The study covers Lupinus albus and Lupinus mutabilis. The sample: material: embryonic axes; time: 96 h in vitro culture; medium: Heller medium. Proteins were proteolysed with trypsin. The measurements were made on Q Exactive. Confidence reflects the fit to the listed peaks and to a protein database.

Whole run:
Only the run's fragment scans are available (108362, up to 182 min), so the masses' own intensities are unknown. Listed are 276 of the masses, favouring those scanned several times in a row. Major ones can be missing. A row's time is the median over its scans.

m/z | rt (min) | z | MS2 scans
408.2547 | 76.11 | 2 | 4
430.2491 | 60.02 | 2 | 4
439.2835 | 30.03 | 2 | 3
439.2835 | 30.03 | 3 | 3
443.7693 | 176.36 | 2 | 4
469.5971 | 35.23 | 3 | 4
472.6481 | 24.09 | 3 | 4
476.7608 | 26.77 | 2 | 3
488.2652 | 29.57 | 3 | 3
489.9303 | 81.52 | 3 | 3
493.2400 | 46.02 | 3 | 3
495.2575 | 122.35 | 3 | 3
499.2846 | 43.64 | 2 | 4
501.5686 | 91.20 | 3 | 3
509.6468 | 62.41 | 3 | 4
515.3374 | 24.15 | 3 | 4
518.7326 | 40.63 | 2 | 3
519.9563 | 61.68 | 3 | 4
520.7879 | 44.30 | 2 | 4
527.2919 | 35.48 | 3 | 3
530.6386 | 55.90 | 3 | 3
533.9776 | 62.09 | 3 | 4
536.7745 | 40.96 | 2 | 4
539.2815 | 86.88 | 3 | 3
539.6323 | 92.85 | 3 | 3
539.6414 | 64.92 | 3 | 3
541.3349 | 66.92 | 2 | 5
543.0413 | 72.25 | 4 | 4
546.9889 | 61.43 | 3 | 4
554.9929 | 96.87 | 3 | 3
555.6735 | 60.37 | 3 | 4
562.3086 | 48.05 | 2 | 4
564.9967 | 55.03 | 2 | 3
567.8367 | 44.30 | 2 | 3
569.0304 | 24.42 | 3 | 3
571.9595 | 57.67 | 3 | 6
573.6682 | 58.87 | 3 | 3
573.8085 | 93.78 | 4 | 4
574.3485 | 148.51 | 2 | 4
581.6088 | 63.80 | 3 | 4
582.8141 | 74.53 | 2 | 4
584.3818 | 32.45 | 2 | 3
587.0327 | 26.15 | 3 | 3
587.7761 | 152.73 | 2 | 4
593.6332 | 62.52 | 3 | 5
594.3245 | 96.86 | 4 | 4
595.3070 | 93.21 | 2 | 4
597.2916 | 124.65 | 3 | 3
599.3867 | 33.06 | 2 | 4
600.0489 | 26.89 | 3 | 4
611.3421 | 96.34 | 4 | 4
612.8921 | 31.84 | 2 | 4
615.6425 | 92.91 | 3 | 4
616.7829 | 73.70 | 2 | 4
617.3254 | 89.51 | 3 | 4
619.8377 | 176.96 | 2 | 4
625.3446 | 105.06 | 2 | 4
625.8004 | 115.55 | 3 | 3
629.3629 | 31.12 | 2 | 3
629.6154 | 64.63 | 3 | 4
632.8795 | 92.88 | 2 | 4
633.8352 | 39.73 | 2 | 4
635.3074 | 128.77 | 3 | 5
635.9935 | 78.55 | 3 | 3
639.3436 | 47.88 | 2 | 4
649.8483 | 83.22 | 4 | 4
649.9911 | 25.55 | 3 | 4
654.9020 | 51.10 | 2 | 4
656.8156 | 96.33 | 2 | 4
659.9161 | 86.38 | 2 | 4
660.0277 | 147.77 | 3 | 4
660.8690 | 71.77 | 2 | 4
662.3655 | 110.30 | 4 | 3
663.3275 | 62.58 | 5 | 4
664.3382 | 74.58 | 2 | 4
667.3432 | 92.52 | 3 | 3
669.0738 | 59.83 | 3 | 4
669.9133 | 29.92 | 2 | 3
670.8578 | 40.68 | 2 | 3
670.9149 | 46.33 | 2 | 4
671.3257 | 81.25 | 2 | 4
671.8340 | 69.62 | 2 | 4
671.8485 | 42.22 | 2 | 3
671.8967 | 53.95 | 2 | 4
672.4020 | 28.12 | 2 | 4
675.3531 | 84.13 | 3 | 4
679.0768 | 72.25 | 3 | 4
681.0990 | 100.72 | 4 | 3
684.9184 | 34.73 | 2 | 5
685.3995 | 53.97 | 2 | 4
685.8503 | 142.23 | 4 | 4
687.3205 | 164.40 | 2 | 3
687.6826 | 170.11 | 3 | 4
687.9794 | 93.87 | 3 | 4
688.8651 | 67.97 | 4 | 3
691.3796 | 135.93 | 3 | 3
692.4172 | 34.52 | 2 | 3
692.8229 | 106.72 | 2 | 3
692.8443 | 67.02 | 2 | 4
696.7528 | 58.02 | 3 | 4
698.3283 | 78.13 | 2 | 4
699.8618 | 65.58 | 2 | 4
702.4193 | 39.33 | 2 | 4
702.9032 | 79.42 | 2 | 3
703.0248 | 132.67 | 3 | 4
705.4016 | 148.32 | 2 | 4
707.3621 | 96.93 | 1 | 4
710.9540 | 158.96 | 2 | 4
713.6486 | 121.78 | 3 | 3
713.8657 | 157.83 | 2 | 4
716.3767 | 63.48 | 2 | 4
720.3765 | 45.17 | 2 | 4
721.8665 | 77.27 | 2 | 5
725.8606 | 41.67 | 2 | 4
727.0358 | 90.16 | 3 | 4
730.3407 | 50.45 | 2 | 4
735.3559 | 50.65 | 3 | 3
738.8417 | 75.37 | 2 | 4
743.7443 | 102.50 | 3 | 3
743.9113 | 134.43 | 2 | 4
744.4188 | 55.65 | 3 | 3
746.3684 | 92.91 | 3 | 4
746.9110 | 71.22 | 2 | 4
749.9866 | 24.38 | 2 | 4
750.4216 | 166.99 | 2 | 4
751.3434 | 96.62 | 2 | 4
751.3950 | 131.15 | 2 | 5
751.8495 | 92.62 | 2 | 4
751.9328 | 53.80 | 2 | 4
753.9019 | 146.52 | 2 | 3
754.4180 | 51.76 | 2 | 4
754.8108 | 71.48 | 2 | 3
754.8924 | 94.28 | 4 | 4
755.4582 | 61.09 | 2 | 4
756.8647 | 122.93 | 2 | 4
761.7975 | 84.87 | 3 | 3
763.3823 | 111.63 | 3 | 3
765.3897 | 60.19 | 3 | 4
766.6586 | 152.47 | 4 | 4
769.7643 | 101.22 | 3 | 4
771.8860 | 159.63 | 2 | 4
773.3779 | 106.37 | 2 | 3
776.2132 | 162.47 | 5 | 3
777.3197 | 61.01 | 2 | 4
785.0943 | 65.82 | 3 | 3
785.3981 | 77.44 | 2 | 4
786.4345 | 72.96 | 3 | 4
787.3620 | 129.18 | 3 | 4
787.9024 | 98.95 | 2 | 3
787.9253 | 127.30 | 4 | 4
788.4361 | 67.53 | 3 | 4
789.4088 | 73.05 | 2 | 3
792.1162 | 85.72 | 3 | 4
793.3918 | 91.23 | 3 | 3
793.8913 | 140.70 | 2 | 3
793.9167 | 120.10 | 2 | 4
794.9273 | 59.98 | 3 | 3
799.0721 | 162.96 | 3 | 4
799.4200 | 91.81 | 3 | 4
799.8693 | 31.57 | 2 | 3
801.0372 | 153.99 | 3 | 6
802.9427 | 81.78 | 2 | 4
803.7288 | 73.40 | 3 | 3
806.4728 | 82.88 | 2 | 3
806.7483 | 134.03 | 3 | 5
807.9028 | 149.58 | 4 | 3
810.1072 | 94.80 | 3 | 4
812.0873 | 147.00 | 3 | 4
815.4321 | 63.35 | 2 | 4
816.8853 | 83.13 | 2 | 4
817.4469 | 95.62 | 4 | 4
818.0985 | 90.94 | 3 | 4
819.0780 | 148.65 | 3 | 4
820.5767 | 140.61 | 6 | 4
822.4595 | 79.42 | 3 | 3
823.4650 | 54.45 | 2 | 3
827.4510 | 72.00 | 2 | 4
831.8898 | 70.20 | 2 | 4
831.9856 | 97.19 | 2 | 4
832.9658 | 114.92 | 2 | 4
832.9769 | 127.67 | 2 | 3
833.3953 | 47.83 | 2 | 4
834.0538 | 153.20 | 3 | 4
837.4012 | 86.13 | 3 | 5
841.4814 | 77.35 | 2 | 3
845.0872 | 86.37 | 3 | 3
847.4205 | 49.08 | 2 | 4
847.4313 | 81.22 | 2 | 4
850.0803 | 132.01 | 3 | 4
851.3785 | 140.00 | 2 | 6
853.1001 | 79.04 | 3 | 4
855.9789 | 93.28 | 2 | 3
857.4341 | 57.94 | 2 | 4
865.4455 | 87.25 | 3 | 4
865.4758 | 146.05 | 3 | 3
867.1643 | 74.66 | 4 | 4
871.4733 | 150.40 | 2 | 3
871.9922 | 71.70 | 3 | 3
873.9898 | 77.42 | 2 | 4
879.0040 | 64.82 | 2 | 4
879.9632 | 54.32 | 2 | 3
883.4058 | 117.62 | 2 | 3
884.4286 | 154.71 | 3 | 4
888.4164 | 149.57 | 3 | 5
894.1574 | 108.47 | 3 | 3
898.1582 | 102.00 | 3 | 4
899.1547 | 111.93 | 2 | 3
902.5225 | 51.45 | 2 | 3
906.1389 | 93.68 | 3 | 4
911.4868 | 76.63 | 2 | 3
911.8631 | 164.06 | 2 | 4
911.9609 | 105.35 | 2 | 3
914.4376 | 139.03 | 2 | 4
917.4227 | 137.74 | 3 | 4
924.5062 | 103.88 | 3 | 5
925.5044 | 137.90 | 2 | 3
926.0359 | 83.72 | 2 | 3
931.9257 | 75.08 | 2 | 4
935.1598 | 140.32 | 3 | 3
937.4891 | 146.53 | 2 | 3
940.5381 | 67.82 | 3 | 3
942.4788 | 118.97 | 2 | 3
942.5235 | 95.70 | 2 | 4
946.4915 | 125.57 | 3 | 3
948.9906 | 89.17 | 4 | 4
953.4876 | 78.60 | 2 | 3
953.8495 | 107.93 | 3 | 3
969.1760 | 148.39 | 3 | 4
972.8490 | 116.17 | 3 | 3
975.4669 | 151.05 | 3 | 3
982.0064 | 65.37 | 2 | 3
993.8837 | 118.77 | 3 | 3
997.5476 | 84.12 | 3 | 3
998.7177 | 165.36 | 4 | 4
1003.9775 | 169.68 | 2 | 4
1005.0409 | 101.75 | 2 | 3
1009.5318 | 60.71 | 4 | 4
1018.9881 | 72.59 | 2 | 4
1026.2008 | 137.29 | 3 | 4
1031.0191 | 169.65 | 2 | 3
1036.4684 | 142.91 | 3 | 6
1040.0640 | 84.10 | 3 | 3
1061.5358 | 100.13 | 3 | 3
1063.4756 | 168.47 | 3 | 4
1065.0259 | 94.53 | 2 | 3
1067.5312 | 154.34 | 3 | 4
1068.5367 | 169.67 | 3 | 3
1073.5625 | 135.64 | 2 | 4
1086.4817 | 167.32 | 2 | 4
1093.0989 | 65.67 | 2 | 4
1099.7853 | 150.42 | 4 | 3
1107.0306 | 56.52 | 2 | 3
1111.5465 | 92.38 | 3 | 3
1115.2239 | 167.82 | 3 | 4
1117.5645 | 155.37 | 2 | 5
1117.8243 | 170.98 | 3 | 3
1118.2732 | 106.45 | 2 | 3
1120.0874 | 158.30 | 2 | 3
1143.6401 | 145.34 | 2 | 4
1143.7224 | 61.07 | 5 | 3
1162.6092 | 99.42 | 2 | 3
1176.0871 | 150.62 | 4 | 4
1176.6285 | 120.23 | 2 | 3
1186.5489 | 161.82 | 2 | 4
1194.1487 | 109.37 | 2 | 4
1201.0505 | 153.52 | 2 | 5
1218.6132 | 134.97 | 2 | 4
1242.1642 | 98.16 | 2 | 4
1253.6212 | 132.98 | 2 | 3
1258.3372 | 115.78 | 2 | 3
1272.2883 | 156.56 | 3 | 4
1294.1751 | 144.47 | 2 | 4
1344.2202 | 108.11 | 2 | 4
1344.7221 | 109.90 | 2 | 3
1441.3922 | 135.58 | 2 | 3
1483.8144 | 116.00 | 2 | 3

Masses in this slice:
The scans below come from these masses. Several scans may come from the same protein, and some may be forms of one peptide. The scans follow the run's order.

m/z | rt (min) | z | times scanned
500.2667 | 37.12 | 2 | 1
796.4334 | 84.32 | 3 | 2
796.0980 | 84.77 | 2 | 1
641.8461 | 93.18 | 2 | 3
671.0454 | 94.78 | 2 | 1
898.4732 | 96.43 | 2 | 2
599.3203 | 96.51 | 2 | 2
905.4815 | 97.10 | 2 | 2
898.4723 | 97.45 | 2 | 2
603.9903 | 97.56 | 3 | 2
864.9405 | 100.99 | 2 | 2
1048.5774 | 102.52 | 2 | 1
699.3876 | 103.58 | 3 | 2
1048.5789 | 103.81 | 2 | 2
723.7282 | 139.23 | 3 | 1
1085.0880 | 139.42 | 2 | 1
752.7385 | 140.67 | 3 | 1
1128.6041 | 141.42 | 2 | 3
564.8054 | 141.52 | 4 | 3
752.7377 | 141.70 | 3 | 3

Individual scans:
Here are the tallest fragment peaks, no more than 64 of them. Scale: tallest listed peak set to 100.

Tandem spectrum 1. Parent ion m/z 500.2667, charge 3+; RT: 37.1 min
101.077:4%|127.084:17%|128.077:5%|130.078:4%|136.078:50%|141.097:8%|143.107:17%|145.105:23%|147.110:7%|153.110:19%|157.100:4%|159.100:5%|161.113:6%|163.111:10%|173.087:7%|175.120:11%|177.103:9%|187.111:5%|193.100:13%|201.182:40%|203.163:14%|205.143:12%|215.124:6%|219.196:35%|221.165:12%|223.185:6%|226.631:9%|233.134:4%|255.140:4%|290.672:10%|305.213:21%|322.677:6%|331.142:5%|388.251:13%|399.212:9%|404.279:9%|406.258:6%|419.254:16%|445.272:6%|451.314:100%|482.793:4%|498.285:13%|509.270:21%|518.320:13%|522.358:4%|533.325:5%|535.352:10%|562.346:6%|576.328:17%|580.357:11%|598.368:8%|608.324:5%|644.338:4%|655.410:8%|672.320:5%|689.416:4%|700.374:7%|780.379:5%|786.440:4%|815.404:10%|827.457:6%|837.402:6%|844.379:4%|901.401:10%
Top hit: (itraq8)-M(ox)GYGDGFK(itraq8)
Match confidence: 99%
Not ruled out: none
Protein: small monomeric GTPase (Lalb_Chr18g0046071, A0A6A5P555, Lupinus albus)
Annotation: immonium Y (136.078), intact tag (305.213), b2-CH4SO (445.272), y1 (451.314), b2 (509.270), a3 (644.338), y3 (655.410), b3 (672.320), b5-CH4SO (780.379), y5 (827.457), b6-CH4SO (837.402), b5 (844.379), b6 (901.401)

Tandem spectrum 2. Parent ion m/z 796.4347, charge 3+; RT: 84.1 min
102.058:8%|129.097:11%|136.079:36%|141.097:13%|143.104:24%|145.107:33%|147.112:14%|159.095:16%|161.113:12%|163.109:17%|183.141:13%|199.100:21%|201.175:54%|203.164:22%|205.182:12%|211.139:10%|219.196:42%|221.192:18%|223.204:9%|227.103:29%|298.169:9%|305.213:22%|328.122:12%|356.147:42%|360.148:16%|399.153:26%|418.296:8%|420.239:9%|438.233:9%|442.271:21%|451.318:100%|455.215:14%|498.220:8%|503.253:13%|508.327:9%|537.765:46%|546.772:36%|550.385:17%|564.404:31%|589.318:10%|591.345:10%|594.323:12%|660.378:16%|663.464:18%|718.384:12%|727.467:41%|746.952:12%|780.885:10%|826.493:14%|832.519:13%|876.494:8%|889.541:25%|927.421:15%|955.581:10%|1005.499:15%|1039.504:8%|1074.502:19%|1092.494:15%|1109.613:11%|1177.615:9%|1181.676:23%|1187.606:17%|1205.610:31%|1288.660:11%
Top hit: (itraq8)-HFETGESLPEEVYLK(itraq8) isolated at M+1
Match confidence: 99%
Not ruled out: none
Protein: a variant or close relative of oligopeptidase A (Lalb_Chr05g0216211, A0A6A5MHW3, Lupinus albus)
Annotation: intact tag (305.213), int(PEE) (356.147), b1 (442.271), y1 (451.318), int(PEEV) (455.215), b6^2 (503.253), b7-H2O^2 (537.765), b7^2 (546.772), y2 (564.404), y7^2 (591.345), b3 (718.384), y3 (727.467), b11^2 (780.885), y5 (955.581), b6 (1005.499), a8 (1177.615), y7 (1181.676), b8-H2O (1187.606), b8 (1205.610)

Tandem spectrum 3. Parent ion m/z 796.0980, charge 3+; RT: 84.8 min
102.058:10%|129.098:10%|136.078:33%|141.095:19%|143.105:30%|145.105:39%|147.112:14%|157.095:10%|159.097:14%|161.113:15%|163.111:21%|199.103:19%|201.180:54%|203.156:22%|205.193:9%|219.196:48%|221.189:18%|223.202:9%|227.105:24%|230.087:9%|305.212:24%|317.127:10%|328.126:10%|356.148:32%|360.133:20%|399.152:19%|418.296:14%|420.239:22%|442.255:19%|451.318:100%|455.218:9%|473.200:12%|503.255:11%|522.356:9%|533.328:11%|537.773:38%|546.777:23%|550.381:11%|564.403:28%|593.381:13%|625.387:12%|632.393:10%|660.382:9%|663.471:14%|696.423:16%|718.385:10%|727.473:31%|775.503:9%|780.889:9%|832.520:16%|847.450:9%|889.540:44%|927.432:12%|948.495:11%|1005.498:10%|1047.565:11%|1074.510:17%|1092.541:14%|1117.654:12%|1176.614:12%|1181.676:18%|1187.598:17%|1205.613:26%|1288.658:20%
Top hit: (itraq8)-HFETGESLPEEVYLK(itraq8)
Match confidence: 99%
Not ruled out: none
Protein: a variant or close relative of oligopeptidase A (Lalb_Chr05g0216211, A0A6A5MHW3, Lupinus albus)
Annotation: immonium Y (136.078), intact tag (305.212), int(PEE) (356.148), y1 (451.318), int(PEEV) (455.218), b6^2 (503.255), b7^2 (546.777), y2 (564.403), b3 (718.385), y3 (727.473), b11^2 (780.889), b6 (1005.498), b7-H2O (1074.510), b7 (1092.541), y7 (1181.676), b8-H2O (1187.598), b8 (1205.613)

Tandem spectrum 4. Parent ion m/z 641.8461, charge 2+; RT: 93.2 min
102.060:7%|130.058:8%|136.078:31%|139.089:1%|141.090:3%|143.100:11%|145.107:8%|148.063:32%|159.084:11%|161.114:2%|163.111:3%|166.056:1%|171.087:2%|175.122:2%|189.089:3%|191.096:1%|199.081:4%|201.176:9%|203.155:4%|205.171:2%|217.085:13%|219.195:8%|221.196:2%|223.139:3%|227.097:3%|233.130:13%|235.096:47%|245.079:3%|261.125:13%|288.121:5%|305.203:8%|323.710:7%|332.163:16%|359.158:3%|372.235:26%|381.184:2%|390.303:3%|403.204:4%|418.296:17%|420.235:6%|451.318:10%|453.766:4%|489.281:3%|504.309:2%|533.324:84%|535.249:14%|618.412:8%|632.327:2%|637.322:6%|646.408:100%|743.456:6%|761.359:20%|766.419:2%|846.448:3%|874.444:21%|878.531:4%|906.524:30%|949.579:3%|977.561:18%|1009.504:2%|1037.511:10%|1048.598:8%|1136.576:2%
Top hit: (itraq8)-IDIPYAASE
Match confidence: 99%
Not ruled out: none
Protein: small monomeric GTPase (Lalb_Chr18g0046071, A0A6A5P555, Lupinus albus)
Annotation: immonium Y (136.078), y1 (148.063), y2-H2O (217.085), int(PY-CO) (233.130), int(PY) (261.125), y3-H2O (288.121), int(PYA) (332.163), y4-H2O (359.158), a1 (390.303), b1 (418.296), b2 (533.324), a3 (618.412), b3 (646.408), b4 (743.456), a5 (878.531), b5 (906.524), b6 (977.561), b7 (1048.598)

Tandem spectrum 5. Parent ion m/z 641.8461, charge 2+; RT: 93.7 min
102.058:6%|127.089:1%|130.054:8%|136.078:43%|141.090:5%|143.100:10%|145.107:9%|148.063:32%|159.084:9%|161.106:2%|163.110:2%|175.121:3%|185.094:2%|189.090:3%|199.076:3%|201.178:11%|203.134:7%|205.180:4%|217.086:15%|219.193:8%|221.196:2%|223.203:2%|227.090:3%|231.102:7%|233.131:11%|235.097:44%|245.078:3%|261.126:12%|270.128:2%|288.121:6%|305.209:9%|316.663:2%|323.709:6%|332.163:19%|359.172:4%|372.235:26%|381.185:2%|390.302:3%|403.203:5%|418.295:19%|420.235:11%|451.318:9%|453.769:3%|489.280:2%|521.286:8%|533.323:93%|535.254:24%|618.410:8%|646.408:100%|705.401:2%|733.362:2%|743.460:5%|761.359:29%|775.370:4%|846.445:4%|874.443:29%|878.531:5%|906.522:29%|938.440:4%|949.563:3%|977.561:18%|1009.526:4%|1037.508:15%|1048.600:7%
The same precursor as scan 4. The peaks in common include scan 4's b1, b2, b3, b4, b5, b6 and b7.
Top hit: (itraq8)-IDIPYAASE
Match confidence: 99%
Not ruled out: none
Protein: small monomeric GTPase (Lalb_Chr18g0046071, A0A6A5P555, Lupinus albus)
Annotation: immonium Y (136.078), int(PY) (261.126), y3-H2O (288.121), int(PYA) (332.163), a1 (390.302), b1 (418.295), b2 (533.323), a3 (618.410), b3 (646.408), b4 (743.460), a5 (878.531), b5 (906.522), a6 (949.563), b6 (977.561), b7 (1048.600)

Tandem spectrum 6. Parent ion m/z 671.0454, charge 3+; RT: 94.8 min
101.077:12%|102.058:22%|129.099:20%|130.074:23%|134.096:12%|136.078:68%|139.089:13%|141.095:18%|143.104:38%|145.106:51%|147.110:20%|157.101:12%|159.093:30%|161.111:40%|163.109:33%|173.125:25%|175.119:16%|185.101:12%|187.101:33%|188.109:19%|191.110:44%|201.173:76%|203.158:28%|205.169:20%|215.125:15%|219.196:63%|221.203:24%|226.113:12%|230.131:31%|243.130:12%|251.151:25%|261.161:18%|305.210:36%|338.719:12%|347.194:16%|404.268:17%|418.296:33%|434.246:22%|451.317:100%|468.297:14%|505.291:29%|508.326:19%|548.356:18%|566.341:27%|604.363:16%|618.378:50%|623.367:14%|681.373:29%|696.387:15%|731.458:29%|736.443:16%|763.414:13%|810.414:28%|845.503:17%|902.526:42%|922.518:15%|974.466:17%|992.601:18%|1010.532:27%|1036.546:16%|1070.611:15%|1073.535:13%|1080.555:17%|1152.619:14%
Top hit: (itraq8)-EAILNGVSLEDDK(itraq8)
Match confidence: 99%
Not ruled out: none
Protein: a variant or close relative of oligopeptidase A (Lalb_Chr05g0216211, A0A6A5MHW3, Lupinus albus)
Annotation: intact tag (305.210), y1 (451.317), b2 (505.291), y2 (566.341), b3 (618.378), y3 (681.373), b4 (731.458), y4 (810.414), b5 (845.503), b6 (902.526), y6 (1010.532), b8-H2O (1070.611)

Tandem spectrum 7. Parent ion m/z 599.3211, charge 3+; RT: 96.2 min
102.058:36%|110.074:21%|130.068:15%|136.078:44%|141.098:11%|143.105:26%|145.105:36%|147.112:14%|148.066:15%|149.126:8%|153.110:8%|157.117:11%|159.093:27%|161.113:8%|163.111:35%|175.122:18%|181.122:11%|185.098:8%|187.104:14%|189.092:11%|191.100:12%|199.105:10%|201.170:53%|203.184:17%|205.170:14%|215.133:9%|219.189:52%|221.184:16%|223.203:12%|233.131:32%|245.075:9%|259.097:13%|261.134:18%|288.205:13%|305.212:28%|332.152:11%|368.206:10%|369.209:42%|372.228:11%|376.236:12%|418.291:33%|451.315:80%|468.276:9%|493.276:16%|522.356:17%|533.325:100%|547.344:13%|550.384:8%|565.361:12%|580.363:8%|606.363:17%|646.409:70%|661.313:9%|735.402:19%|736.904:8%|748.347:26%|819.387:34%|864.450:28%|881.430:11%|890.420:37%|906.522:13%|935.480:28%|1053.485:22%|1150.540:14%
Relative to scan 4, this peptide measures about 513.26 Da heavier. Recurring here: scan 4's b1, b2, b3 and b5. Moved by the same mass: that scan's y1 to 661.313 (y5 here).
Top hit: (itraq8)-IDIPYAASEDELR
Match confidence: 90%
Not ruled out: none
Protein: a variant or close relative of small monomeric GTPase (Lalb_Chr18g0046071, A0A6A5P555, Lupinus albus)
Annotation: immonium Y (136.078), y1 (175.122), y2 (288.205), intact tag (305.212), b1 (418.291), b2 (533.325), b3 (646.409), y5 (661.313), y6 (748.347), y7 (819.387), y8 (890.420), b5 (906.522), y9 (1053.485), y10 (1150.540)

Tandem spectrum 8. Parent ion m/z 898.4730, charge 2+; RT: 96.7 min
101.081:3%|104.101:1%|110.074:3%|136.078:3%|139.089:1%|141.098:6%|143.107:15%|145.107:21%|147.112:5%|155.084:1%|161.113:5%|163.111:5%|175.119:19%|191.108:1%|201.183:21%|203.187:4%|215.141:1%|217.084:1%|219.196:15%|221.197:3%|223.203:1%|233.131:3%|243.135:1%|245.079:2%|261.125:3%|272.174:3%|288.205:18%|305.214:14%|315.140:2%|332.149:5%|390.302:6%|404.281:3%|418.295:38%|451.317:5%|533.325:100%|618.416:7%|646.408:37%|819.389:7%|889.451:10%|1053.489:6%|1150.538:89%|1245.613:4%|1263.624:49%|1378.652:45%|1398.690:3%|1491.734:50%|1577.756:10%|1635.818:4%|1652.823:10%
The same neutral mass as scan 7, at another charge and at about the same time. Recurring here: that scan's b1, b2, b3, y1, y2, y7, y9 and y10.
Top hit: (itraq8)-IDIPYAASEDELR
Match confidence: 99%
Not ruled out: none
Protein: a variant or close relative of small monomeric GTPase (Lalb_Chr18g0046071, A0A6A5P555, Lupinus albus)
Annotation: immonium Y (136.078), y1 (175.119), int(EL-CO) (215.141), int(SE) (217.084), int(EL) (243.135), int(ED) (245.079), int(PY) (261.125), y2 (288.205), intact tag (305.214), a1 (390.302), b1 (418.295), b2 (533.325), a3 (618.416), b3 (646.408), y7 (819.389), y9 (1053.489), y10 (1150.538), y11-H2O (1245.613), y11 (1263.624), y12 (1378.652)

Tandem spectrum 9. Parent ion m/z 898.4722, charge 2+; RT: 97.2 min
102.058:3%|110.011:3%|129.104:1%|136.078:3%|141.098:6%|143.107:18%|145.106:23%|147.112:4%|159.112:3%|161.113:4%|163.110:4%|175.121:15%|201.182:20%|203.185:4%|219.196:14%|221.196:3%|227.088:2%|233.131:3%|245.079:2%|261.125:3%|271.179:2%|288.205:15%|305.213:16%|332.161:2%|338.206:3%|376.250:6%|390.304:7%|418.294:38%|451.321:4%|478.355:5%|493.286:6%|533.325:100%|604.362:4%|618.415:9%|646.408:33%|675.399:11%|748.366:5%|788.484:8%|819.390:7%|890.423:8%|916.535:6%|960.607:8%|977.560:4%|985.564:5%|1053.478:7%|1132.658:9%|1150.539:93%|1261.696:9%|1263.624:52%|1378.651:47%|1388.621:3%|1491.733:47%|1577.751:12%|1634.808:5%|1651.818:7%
Same precursor as scan 8. Recurring here: scan 8's b3, y1, y2, y7, y9, y10, y11 and y12.
Top hit: (itraq8)-IDIPYAASEDELR
Match confidence: 99%
Not ruled out: none
Protein: a variant or close relative of small monomeric GTPase (Lalb_Chr18g0046071, A0A6A5P555, Lupinus albus)
Annotation: immonium Y (136.078), y1 (175.121), int(PY-CO) (233.131), int(ED) (245.079), int(PY) (261.125), y2-NH3 (271.179), y2 (288.205), intact tag (305.213), int(PYA) (332.161), a1 (390.304), b1 (418.294), b2 (533.325), a3 (618.415), b3 (646.408), y7 (819.390), y8 (890.423), b6 (977.560), y9 (1053.478), y10 (1150.539), y11 (1263.624), y12 (1378.651)

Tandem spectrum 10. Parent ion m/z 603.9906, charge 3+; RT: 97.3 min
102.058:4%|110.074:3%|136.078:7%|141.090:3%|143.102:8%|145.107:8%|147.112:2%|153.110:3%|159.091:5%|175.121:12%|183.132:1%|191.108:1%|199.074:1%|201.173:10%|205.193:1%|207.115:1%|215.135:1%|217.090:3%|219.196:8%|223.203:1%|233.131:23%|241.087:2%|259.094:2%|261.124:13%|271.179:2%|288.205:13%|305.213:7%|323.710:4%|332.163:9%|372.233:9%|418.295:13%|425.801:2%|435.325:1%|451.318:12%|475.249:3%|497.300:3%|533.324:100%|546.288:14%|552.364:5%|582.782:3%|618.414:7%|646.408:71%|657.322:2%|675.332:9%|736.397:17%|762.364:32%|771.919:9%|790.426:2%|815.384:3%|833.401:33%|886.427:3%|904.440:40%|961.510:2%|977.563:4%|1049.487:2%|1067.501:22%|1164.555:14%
Relative to scan 4, this peptide measures about 527.27 Da heavier. Shared peaks include that scan's b1, b2, b3 and b6. Moved by the same mass: scan 4's y1 to 675.332 (y5 here).
Top hit: (itraq8)-IDIPYAASEEELR
Match confidence: 99%
Not ruled out: none
Protein: small monomeric GTPase (Lalb_Chr18g0046071, A0A6A5P555, Lupinus albus)
Annotation: immonium Y (136.078), y1 (175.121), int(PY-CO) (233.131), int(EE) (259.094), int(PY) (261.124), y2-NH3 (271.179), y2 (288.205), intact tag (305.213), int(PYA) (332.163), b1 (418.295), b2 (533.324), y4 (546.288), y10^2 (582.782), a3 (618.414), b3 (646.408), y5-H2O (657.322), y5 (675.332), y6 (762.364), y7-H2O (815.384), y7 (833.401), y8-H2O (886.427), y8 (904.440), b6 (977.563), y9-H2O (1049.487), y9 (1067.501), y10 (1164.555)

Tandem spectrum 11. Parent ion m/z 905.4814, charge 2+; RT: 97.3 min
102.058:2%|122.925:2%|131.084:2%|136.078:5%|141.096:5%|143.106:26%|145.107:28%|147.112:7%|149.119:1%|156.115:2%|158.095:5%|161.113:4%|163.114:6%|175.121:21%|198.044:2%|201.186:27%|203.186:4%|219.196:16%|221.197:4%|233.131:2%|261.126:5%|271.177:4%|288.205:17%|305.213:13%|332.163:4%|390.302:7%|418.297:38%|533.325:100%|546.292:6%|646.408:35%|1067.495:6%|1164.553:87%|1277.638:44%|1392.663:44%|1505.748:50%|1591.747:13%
Same neutral mass as scan 10, in a different charge state and at about the same time. The peaks in common include that scan's b1, b2, b3, y1, y2, y4, y9 and y10.
Top hit: (itraq8)-IDIPYAASEEELR
Match confidence: 99%
Not ruled out: none
Protein: small monomeric GTPase (Lalb_Chr18g0046071, A0A6A5P555, Lupinus albus)
Annotation: immonium Y (136.078), y1-NH3 (158.095), y1 (175.121), int(PY) (261.126), y2-NH3 (271.177), y2 (288.205), intact tag (305.213), int(PYA) (332.163), a1 (390.302), b1 (418.297), b2 (533.325), y4 (546.292), b3 (646.408), y9 (1067.495), y10 (1164.553), y11 (1277.638), y12 (1392.663)

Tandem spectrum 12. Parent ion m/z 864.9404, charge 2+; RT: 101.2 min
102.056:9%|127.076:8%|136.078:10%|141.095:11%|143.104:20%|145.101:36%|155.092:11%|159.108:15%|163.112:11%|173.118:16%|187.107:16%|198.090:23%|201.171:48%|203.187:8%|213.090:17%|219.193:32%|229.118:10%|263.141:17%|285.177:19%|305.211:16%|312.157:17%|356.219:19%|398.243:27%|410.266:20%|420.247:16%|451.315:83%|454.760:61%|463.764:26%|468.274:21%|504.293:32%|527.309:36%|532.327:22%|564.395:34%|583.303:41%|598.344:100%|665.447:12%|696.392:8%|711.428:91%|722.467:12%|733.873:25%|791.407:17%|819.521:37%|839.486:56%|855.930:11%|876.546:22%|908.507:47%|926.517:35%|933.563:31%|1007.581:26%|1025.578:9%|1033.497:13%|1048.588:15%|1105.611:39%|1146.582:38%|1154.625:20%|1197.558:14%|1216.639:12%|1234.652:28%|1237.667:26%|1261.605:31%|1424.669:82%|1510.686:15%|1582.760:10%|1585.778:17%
Top hit: (itraq8)-YDINEEELRPF
Match confidence: 65%
Not ruled out: none
Protein: oligopeptidase A (Lalb_Chr05g0216211, A0A6A5MHW3, Lupinus albus), if the peptide is right
Annotation: immonium E (102.056), immonium Y (136.078), y2 (263.141), intact tag (305.211), b1 (468.274), y4 (532.327), b2 (583.303), b3 (696.392), b9^2 (733.873), p-H2O^2 (855.930), y8 (1033.497), y9 (1146.582), b7 (1197.558), y10 (1261.605)

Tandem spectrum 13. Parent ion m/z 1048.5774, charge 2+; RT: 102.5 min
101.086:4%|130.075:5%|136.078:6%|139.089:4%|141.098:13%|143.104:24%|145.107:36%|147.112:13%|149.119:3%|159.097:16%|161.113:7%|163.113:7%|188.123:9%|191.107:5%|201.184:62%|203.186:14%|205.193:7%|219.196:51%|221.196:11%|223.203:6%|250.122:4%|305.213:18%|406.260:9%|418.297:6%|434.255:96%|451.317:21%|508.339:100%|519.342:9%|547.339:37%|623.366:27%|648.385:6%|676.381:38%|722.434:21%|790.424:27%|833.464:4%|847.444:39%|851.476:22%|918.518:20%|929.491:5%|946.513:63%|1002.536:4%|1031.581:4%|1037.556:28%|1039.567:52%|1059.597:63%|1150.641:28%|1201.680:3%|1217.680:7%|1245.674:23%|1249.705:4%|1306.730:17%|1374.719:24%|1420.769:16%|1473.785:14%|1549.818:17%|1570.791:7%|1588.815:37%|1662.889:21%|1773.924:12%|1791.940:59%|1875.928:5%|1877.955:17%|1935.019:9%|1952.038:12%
Top hit: (itraq8)-ELERNIEPSWSK(itraq8)
Match confidence: 70%
Not ruled out: (itraq8)-ELENRIEPSWSK(itraq8) (prob. 20%)
The peaks leave doubt about the order of one residue pair.
Protein: oligopeptidase A (Lalb_Chr05g0216211, A0A6A5MHW3, Lupinus albus), if the peptide is right
Annotation (first sequence): intact tag (305.213), a1 (406.260), b1 (434.255), y1 (451.317), a2 (519.342), b2 (547.339), a3 (648.385), b3 (676.381), b5-NH3 (929.491), b5 (946.513), y6 (1037.556), p-H2O^2 (1039.567), b6 (1059.597), y7 (1150.641), y9 (1420.769), y10 (1549.818), y11 (1662.889)

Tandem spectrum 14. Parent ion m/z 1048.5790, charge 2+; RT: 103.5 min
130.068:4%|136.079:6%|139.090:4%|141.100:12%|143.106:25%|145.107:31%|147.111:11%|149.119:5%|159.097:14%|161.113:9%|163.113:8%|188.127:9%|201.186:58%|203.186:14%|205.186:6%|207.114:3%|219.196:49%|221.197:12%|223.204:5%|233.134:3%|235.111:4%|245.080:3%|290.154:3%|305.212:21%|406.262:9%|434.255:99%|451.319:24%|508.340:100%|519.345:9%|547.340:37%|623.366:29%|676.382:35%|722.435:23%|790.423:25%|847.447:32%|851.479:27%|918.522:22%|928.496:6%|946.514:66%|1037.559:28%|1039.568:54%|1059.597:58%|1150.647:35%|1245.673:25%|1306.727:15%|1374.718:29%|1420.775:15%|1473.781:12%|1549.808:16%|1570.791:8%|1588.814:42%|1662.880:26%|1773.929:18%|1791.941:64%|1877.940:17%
Top hit: (itraq8)-ELERNIEPSWSK(itraq8)
Match confidence: 85%
Not ruled out: none
Protein: oligopeptidase A (Lalb_Chr05g0216211, A0A6A5MHW3, Lupinus albus)
Annotation: intact tag (305.212), a1 (406.262), b1 (434.255), y1 (451.319), a2 (519.345), b2 (547.340), b3 (676.382), b5 (946.514), y6 (1037.559), p-H2O^2 (1039.568), b6 (1059.597), y7 (1150.647), y9 (1420.775), y10 (1549.808), y11 (1662.880)

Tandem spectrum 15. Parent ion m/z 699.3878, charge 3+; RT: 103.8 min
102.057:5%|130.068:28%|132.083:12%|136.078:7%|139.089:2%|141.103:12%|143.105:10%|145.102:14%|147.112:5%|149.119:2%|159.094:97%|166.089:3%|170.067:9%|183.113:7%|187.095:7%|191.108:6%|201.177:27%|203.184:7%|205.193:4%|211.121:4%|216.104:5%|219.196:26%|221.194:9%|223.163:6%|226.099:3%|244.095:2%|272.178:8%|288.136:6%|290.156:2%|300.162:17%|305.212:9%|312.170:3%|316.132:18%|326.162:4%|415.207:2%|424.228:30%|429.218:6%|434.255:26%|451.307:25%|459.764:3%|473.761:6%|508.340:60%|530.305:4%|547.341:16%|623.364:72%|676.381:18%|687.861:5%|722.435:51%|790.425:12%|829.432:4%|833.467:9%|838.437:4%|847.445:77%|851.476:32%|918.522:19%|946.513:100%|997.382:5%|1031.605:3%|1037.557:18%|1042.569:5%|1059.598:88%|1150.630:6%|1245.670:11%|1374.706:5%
The same neutral mass and time as scan 14, whose b2, b3, b5, b6, y6 and y7 recur. So this is probably the same peptide, though this scan can't settle it alone.
Top hit: unassigned

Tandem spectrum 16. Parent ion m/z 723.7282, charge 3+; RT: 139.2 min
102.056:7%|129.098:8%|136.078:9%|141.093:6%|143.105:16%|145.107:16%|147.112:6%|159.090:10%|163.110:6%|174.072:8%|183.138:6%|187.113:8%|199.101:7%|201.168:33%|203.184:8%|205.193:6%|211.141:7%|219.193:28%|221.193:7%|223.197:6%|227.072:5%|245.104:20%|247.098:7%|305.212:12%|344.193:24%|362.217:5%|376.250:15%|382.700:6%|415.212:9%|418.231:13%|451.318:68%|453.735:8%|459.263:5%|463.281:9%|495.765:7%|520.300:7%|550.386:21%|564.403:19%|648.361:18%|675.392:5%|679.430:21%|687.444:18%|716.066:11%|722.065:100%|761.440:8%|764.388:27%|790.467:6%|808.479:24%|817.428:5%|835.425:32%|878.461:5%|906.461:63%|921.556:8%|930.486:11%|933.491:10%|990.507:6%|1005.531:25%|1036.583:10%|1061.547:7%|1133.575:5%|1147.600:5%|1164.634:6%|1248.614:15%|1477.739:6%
Top hit: (itraq8)-ASWDAAVQDIEDLK(itraq8)
Match confidence: 99%
Not ruled out: none
Protein: oligopeptidase A (Lalb_Chr05g0216211, A0A6A5MHW3, Lupinus albus)
Annotation: immonium E (102.056), immonium W (159.090), intact tag (305.212), b1 (376.250), y1 (451.318), b2 (463.281), y2 (564.403), y3 (679.430), b4 (764.388), y4-H2O (790.467), y4 (808.479), b5 (835.425), a6 (878.461), b6 (906.461), y5 (921.556), b7 (1005.531), y6 (1036.583), y7 (1164.634), b9 (1248.614)

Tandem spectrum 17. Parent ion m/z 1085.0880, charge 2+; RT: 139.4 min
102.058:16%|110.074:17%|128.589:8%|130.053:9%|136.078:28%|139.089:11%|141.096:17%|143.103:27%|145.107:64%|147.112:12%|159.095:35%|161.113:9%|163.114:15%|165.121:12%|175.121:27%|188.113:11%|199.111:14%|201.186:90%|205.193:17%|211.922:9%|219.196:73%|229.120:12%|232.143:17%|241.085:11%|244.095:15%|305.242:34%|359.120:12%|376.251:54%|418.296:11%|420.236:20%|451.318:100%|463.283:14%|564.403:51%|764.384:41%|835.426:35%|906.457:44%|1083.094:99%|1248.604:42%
The same neutral mass as scan 16, at another charge and at about the same time. Shared peaks include that scan's b1, b2, b4, b5, b6, b9, y1 and y2.
Top hit: (itraq8)-ASWDAAVQDIEDLK(itraq8)
Match confidence: 99%
Not ruled out: none
Protein: oligopeptidase A (Lalb_Chr05g0216211, A0A6A5MHW3, Lupinus albus)
Annotation: b1 (376.251), y1 (451.318), b2 (463.283), y2 (564.403), b4 (764.384), b5 (835.426), b6 (906.457), b9 (1248.604)

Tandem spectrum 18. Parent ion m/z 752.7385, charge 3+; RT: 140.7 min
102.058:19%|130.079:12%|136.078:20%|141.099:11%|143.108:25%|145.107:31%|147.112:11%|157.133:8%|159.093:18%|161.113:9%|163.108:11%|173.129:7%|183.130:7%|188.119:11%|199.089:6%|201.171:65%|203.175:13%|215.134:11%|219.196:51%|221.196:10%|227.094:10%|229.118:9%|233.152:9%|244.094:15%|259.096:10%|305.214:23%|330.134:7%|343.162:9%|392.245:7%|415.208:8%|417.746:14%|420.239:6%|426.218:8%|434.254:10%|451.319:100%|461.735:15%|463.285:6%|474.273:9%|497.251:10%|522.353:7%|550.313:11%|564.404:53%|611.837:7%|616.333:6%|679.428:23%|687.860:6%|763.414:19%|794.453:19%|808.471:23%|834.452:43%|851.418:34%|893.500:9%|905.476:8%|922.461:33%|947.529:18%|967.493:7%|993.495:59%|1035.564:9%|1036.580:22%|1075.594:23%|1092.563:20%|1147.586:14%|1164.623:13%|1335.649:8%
Relative to scan 16, the neutral mass is about 87.03 Da heavier. Shared peaks include that scan's y1, y2, y3, y4 and y6. Shifted by that mass: that scan's b1 to 463.285 (b2 here), b2 to 550.313 (b3 here), b4 to 851.418 (b5 here), b5 to 922.461 (b6 here), b6 to 993.495 (b7 here).
Top hit: (itraq8)-SASWDAAVQDIEDLK(itraq8)
Match confidence: 99%
Not ruled out: none
Protein: oligopeptidase A (Lalb_Chr05g0216211, A0A6A5MHW3, Lupinus albus)
Annotation: immonium W (159.093), intact tag (305.214), int(VQD) (343.162), b1 (392.245), y1 (451.319), b2 (463.285), b3 (550.313), y2 (564.404), y3 (679.428), y4 (808.471), b5 (851.418), b6 (922.461), b7 (993.495), y6 (1036.580), b8 (1092.563), b10 (1335.649)

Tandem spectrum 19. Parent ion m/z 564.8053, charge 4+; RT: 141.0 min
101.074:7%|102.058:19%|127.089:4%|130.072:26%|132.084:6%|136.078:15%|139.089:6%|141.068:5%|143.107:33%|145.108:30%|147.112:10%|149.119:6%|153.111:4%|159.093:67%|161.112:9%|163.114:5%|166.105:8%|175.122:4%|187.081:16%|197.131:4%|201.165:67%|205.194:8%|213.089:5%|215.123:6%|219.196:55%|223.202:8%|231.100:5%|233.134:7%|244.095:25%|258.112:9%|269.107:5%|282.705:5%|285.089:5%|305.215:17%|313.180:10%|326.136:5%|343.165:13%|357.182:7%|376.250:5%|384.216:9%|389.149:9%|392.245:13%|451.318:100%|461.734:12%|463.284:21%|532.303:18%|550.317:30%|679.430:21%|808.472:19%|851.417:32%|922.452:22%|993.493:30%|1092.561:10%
Same neutral mass as scan 18, at another charge and at about the same time. The peaks in common include scan 18's b3, b5, b6, b7, b8, y1, y3 and y4.
Top hit: (itraq8)-SASWDAAVQDIEDLK(itraq8)
Match confidence: 99%
Not ruled out: none
Protein: oligopeptidase A (Lalb_Chr05g0216211, A0A6A5MHW3, Lupinus albus)
Annotation: immonium W (159.093), int(QD) (244.095), y2^2 (282.705), intact tag (305.215), int(SWD) (389.149), b1 (392.245), y1 (451.318), b2 (463.284), b3-H2O (532.303), b3 (550.317), y3 (679.430), y4 (808.472), b5 (851.417), b6 (922.452), b7 (993.493), b8 (1092.561)

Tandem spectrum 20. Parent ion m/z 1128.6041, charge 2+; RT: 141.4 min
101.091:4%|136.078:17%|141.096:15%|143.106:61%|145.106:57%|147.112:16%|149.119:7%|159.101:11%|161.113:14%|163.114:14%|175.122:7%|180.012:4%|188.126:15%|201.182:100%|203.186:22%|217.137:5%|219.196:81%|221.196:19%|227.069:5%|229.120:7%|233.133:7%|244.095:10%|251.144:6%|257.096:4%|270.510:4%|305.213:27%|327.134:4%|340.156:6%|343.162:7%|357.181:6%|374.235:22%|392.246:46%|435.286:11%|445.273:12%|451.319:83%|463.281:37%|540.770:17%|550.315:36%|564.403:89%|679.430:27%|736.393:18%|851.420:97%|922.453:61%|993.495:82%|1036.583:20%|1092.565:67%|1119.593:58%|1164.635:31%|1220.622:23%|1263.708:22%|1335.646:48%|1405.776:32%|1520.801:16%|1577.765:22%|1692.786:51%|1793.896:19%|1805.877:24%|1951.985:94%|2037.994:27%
The same neutral mass as scan 18, in a different charge state. Shared peaks include scan 18's b6, b7, b8, b10, y1, y2, y3 and y6.
Top hit: (itraq8)-SASWDAAVQDIEDLK(itraq8)
Match confidence: 99%
Not ruled out: none
Protein: oligopeptidase A (Lalb_Chr05g0216211, A0A6A5MHW3, Lupinus albus)
Annotation: int(DI) (229.120), intact tag (305.213), int(VQD) (343.162), b1 (392.246), a2 (435.286), b2-H2O (445.273), y1 (451.319), b2 (463.281), b3 (550.315), y2 (564.403), y3 (679.430), b4 (736.393), b5 (851.420), b6 (922.453), b7 (993.495), y6 (1036.583), b8 (1092.565), p-H2O^2 (1119.593), y7 (1164.635), b9 (1220.622), y8 (1263.708), b10 (1335.646), y10 (1405.776), y11 (1520.801), b12 (1577.765), b13 (1692.786), y13 (1793.896), b14 (1805.877)

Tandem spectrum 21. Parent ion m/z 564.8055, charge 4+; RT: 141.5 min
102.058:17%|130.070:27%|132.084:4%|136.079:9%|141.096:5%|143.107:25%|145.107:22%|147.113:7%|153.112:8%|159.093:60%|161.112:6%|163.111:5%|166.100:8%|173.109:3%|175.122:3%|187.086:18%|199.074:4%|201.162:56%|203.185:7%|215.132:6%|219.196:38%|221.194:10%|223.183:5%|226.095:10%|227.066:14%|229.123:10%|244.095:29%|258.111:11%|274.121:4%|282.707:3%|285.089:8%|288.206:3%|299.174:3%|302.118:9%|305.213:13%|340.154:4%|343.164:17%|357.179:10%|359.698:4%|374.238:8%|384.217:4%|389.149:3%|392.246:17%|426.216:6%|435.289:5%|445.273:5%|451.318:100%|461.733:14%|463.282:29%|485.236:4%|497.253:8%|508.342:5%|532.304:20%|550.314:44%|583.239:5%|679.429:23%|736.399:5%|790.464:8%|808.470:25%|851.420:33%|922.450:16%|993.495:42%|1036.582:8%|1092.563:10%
The same neutral mass as scan 20, in a different charge state and at about the same time. The peaks in common include that scan's b4, b5, b6, b7, b8, y1, y3 and y6.
Top hit: (itraq8)-SASWDAAVQDIEDLK(itraq8)
Match confidence: 99%
Not ruled out: none
Protein: oligopeptidase A (Lalb_Chr05g0216211, A0A6A5MHW3, Lupinus albus)
Annotation: immonium W (159.093), int(QD) (244.095), int(DAA) (258.111), int(SW) (274.121), y2^2 (282.707), intact tag (305.213), int(VQD) (343.164), int(QDI) (357.179), int(SWD) (389.149), b1 (392.246), a2 (435.289), b2-H2O (445.273), y1 (451.318), b2 (463.282), b3-H2O (532.304), b3 (550.314), y3 (679.429), b4 (736.399), y4-H2O (790.464), y4 (808.470), b5 (851.420), b6 (922.450), b7 (993.495), y6 (1036.582), b8 (1092.563)

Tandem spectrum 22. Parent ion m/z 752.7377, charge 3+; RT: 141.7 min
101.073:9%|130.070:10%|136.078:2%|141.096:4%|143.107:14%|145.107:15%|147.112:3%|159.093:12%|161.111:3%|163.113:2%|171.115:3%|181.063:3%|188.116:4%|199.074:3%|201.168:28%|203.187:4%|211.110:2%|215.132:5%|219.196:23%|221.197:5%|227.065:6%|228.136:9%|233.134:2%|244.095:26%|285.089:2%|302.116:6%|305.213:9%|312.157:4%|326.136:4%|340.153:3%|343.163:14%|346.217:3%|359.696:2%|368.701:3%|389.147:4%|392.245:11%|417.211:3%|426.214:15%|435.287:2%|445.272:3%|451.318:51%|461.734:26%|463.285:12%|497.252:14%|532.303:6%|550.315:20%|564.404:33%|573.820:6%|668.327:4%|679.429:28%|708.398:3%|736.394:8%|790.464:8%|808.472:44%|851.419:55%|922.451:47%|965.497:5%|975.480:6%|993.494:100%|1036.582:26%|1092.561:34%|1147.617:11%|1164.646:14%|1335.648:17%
Same neutral mass as scan 19, in a different charge state. The peaks in common include scan 19's b3, b5, b6, b7, b8, y1, y3 and y4.
Top hit: (itraq8)-SASWDAAVQDIEDLK(itraq8)
Match confidence: 99%
Not ruled out: none
Protein: oligopeptidase A (Lalb_Chr05g0216211, A0A6A5MHW3, Lupinus albus)
Annotation: immonium W (159.093), int(VQ) (228.136), int(QD) (244.095), int(WD) (302.116), intact tag (305.213), int(VQD) (343.163), int(SWD) (389.147), b1 (392.245), a2 (435.287), b2-H2O (445.272), y1 (451.318), b2 (463.285), b3-H2O (532.303), b3 (550.315), y2 (564.404), y7-H2O^2 (573.820), y3 (679.429), a4 (708.398), b4 (736.394), y4-H2O (790.464), y4 (808.472), b5 (851.419), b6 (922.451), a7 (965.497), b7-H2O (975.480), b7 (993.494), y6 (1036.582), b8 (1092.561), y7-NH3 (1147.617), y7 (1164.646), b10 (1335.648)

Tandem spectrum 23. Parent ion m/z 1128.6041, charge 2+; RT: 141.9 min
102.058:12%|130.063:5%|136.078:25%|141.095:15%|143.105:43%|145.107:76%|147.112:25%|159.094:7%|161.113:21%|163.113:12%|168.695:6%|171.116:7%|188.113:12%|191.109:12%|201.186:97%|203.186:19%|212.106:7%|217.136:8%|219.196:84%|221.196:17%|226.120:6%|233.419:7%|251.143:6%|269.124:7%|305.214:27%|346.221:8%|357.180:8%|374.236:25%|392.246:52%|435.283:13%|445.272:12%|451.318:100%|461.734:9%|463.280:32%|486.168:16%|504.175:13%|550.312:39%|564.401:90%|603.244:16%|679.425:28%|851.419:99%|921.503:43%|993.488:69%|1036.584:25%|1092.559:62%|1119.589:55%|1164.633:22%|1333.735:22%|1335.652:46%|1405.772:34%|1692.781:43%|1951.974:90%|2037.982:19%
Same precursor as scan 20. Shared peaks include that scan's b10, b13, y1, y2, y3, y6, y7 and y10.
Top hit: (itraq8)-SASWDAAVQDIEDLK(itraq8)
Match confidence: 99%
Not ruled out: none
Protein: oligopeptidase A (Lalb_Chr05g0216211, A0A6A5MHW3, Lupinus albus)
Annotation: immonium W (159.094), intact tag (305.214), b1 (392.246), a2 (435.283), b2-H2O (445.272), y1 (451.318), b2 (463.280), b3 (550.312), y2 (564.401), y3 (679.425), b5 (851.419), b7 (993.488), y6 (1036.584), b8 (1092.559), p-H2O^2 (1119.589), y7 (1164.633), b10 (1335.652), y10 (1405.772), b13 (1692.781)

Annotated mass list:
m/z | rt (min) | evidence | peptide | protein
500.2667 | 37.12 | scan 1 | (itraq8)-M(ox)GYGDGFK(itraq8) | small monomeric GTPase (A0A6A5P555)
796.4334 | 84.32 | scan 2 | (itraq8)-HFETGESLPEEVYLK(itraq8) isolated at M+1 | a variant or close relative of oligopeptidase A (A0A6A5MHW3)
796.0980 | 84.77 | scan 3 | (itraq8)-HFETGESLPEEVYLK(itraq8) | a variant or close relative of oligopeptidase A (A0A6A5MHW3)
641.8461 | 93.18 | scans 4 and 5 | (itraq8)-IDIPYAASE | small monomeric GTPase (A0A6A5P555)
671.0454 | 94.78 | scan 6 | (itraq8)-EAILNGVSLEDDK(itraq8) | a variant or close relative of oligopeptidase A (A0A6A5MHW3)
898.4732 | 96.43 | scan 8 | (itraq8)-IDIPYAASEDELR | a variant or close relative of small monomeric GTPase (A0A6A5P555)
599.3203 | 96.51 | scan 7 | (itraq8)-IDIPYAASEDELR | a variant or close relative of small monomeric GTPase (A0A6A5P555)
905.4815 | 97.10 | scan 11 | (itraq8)-IDIPYAASEEELR | small monomeric GTPase (A0A6A5P555)
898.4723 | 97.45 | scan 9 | (itraq8)-IDIPYAASEDELR | a variant or close relative of small monomeric GTPase (A0A6A5P555)
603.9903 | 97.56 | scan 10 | (itraq8)-IDIPYAASEEELR | small monomeric GTPase (A0A6A5P555)
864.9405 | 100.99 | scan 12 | (itraq8)-YDINEEELRPF (uncertain) | oligopeptidase A (A0A6A5MHW3), if the peptide is right
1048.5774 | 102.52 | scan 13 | (itraq8)-ELERNIEPSWSK(itraq8) (uncertain) | oligopeptidase A (A0A6A5MHW3), if the peptide is right
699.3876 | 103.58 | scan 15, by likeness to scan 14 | (itraq8)-ELERNIEPSWSK(itraq8) | oligopeptidase A (A0A6A5MHW3)
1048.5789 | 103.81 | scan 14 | (itraq8)-ELERNIEPSWSK(itraq8) | oligopeptidase A (A0A6A5MHW3)
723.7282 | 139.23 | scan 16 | (itraq8)-ASWDAAVQDIEDLK(itraq8) | oligopeptidase A (A0A6A5MHW3)
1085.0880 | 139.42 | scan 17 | (itraq8)-ASWDAAVQDIEDLK(itraq8) | oligopeptidase A (A0A6A5MHW3)
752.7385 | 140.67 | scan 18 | (itraq8)-SASWDAAVQDIEDLK(itraq8) | oligopeptidase A (A0A6A5MHW3)
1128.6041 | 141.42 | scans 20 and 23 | (itraq8)-SASWDAAVQDIEDLK(itraq8) | oligopeptidase A (A0A6A5MHW3)
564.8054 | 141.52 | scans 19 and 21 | (itraq8)-SASWDAAVQDIEDLK(itraq8) | oligopeptidase A (A0A6A5MHW3)
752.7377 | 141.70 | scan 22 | (itraq8)-SASWDAAVQDIEDLK(itraq8) | oligopeptidase A (A0A6A5MHW3)

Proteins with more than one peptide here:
- Scans 1, 4, 5, 7, 8, 9, 10 and 11: 4 peptides of small monomeric GTPase (Lalb_Chr18g0046071, A0A6A5P555, Lupinus albus) or of its close relatives.
- Scans 2, 3, 6, 14, 16, 17, 18, 19, 20, 21, 22 and 23: 5 peptides of oligopeptidase A (Lalb_Chr05g0216211, A0A6A5MHW3, Lupinus albus) or of its close relatives. Scans 12 and 13 may belong here too.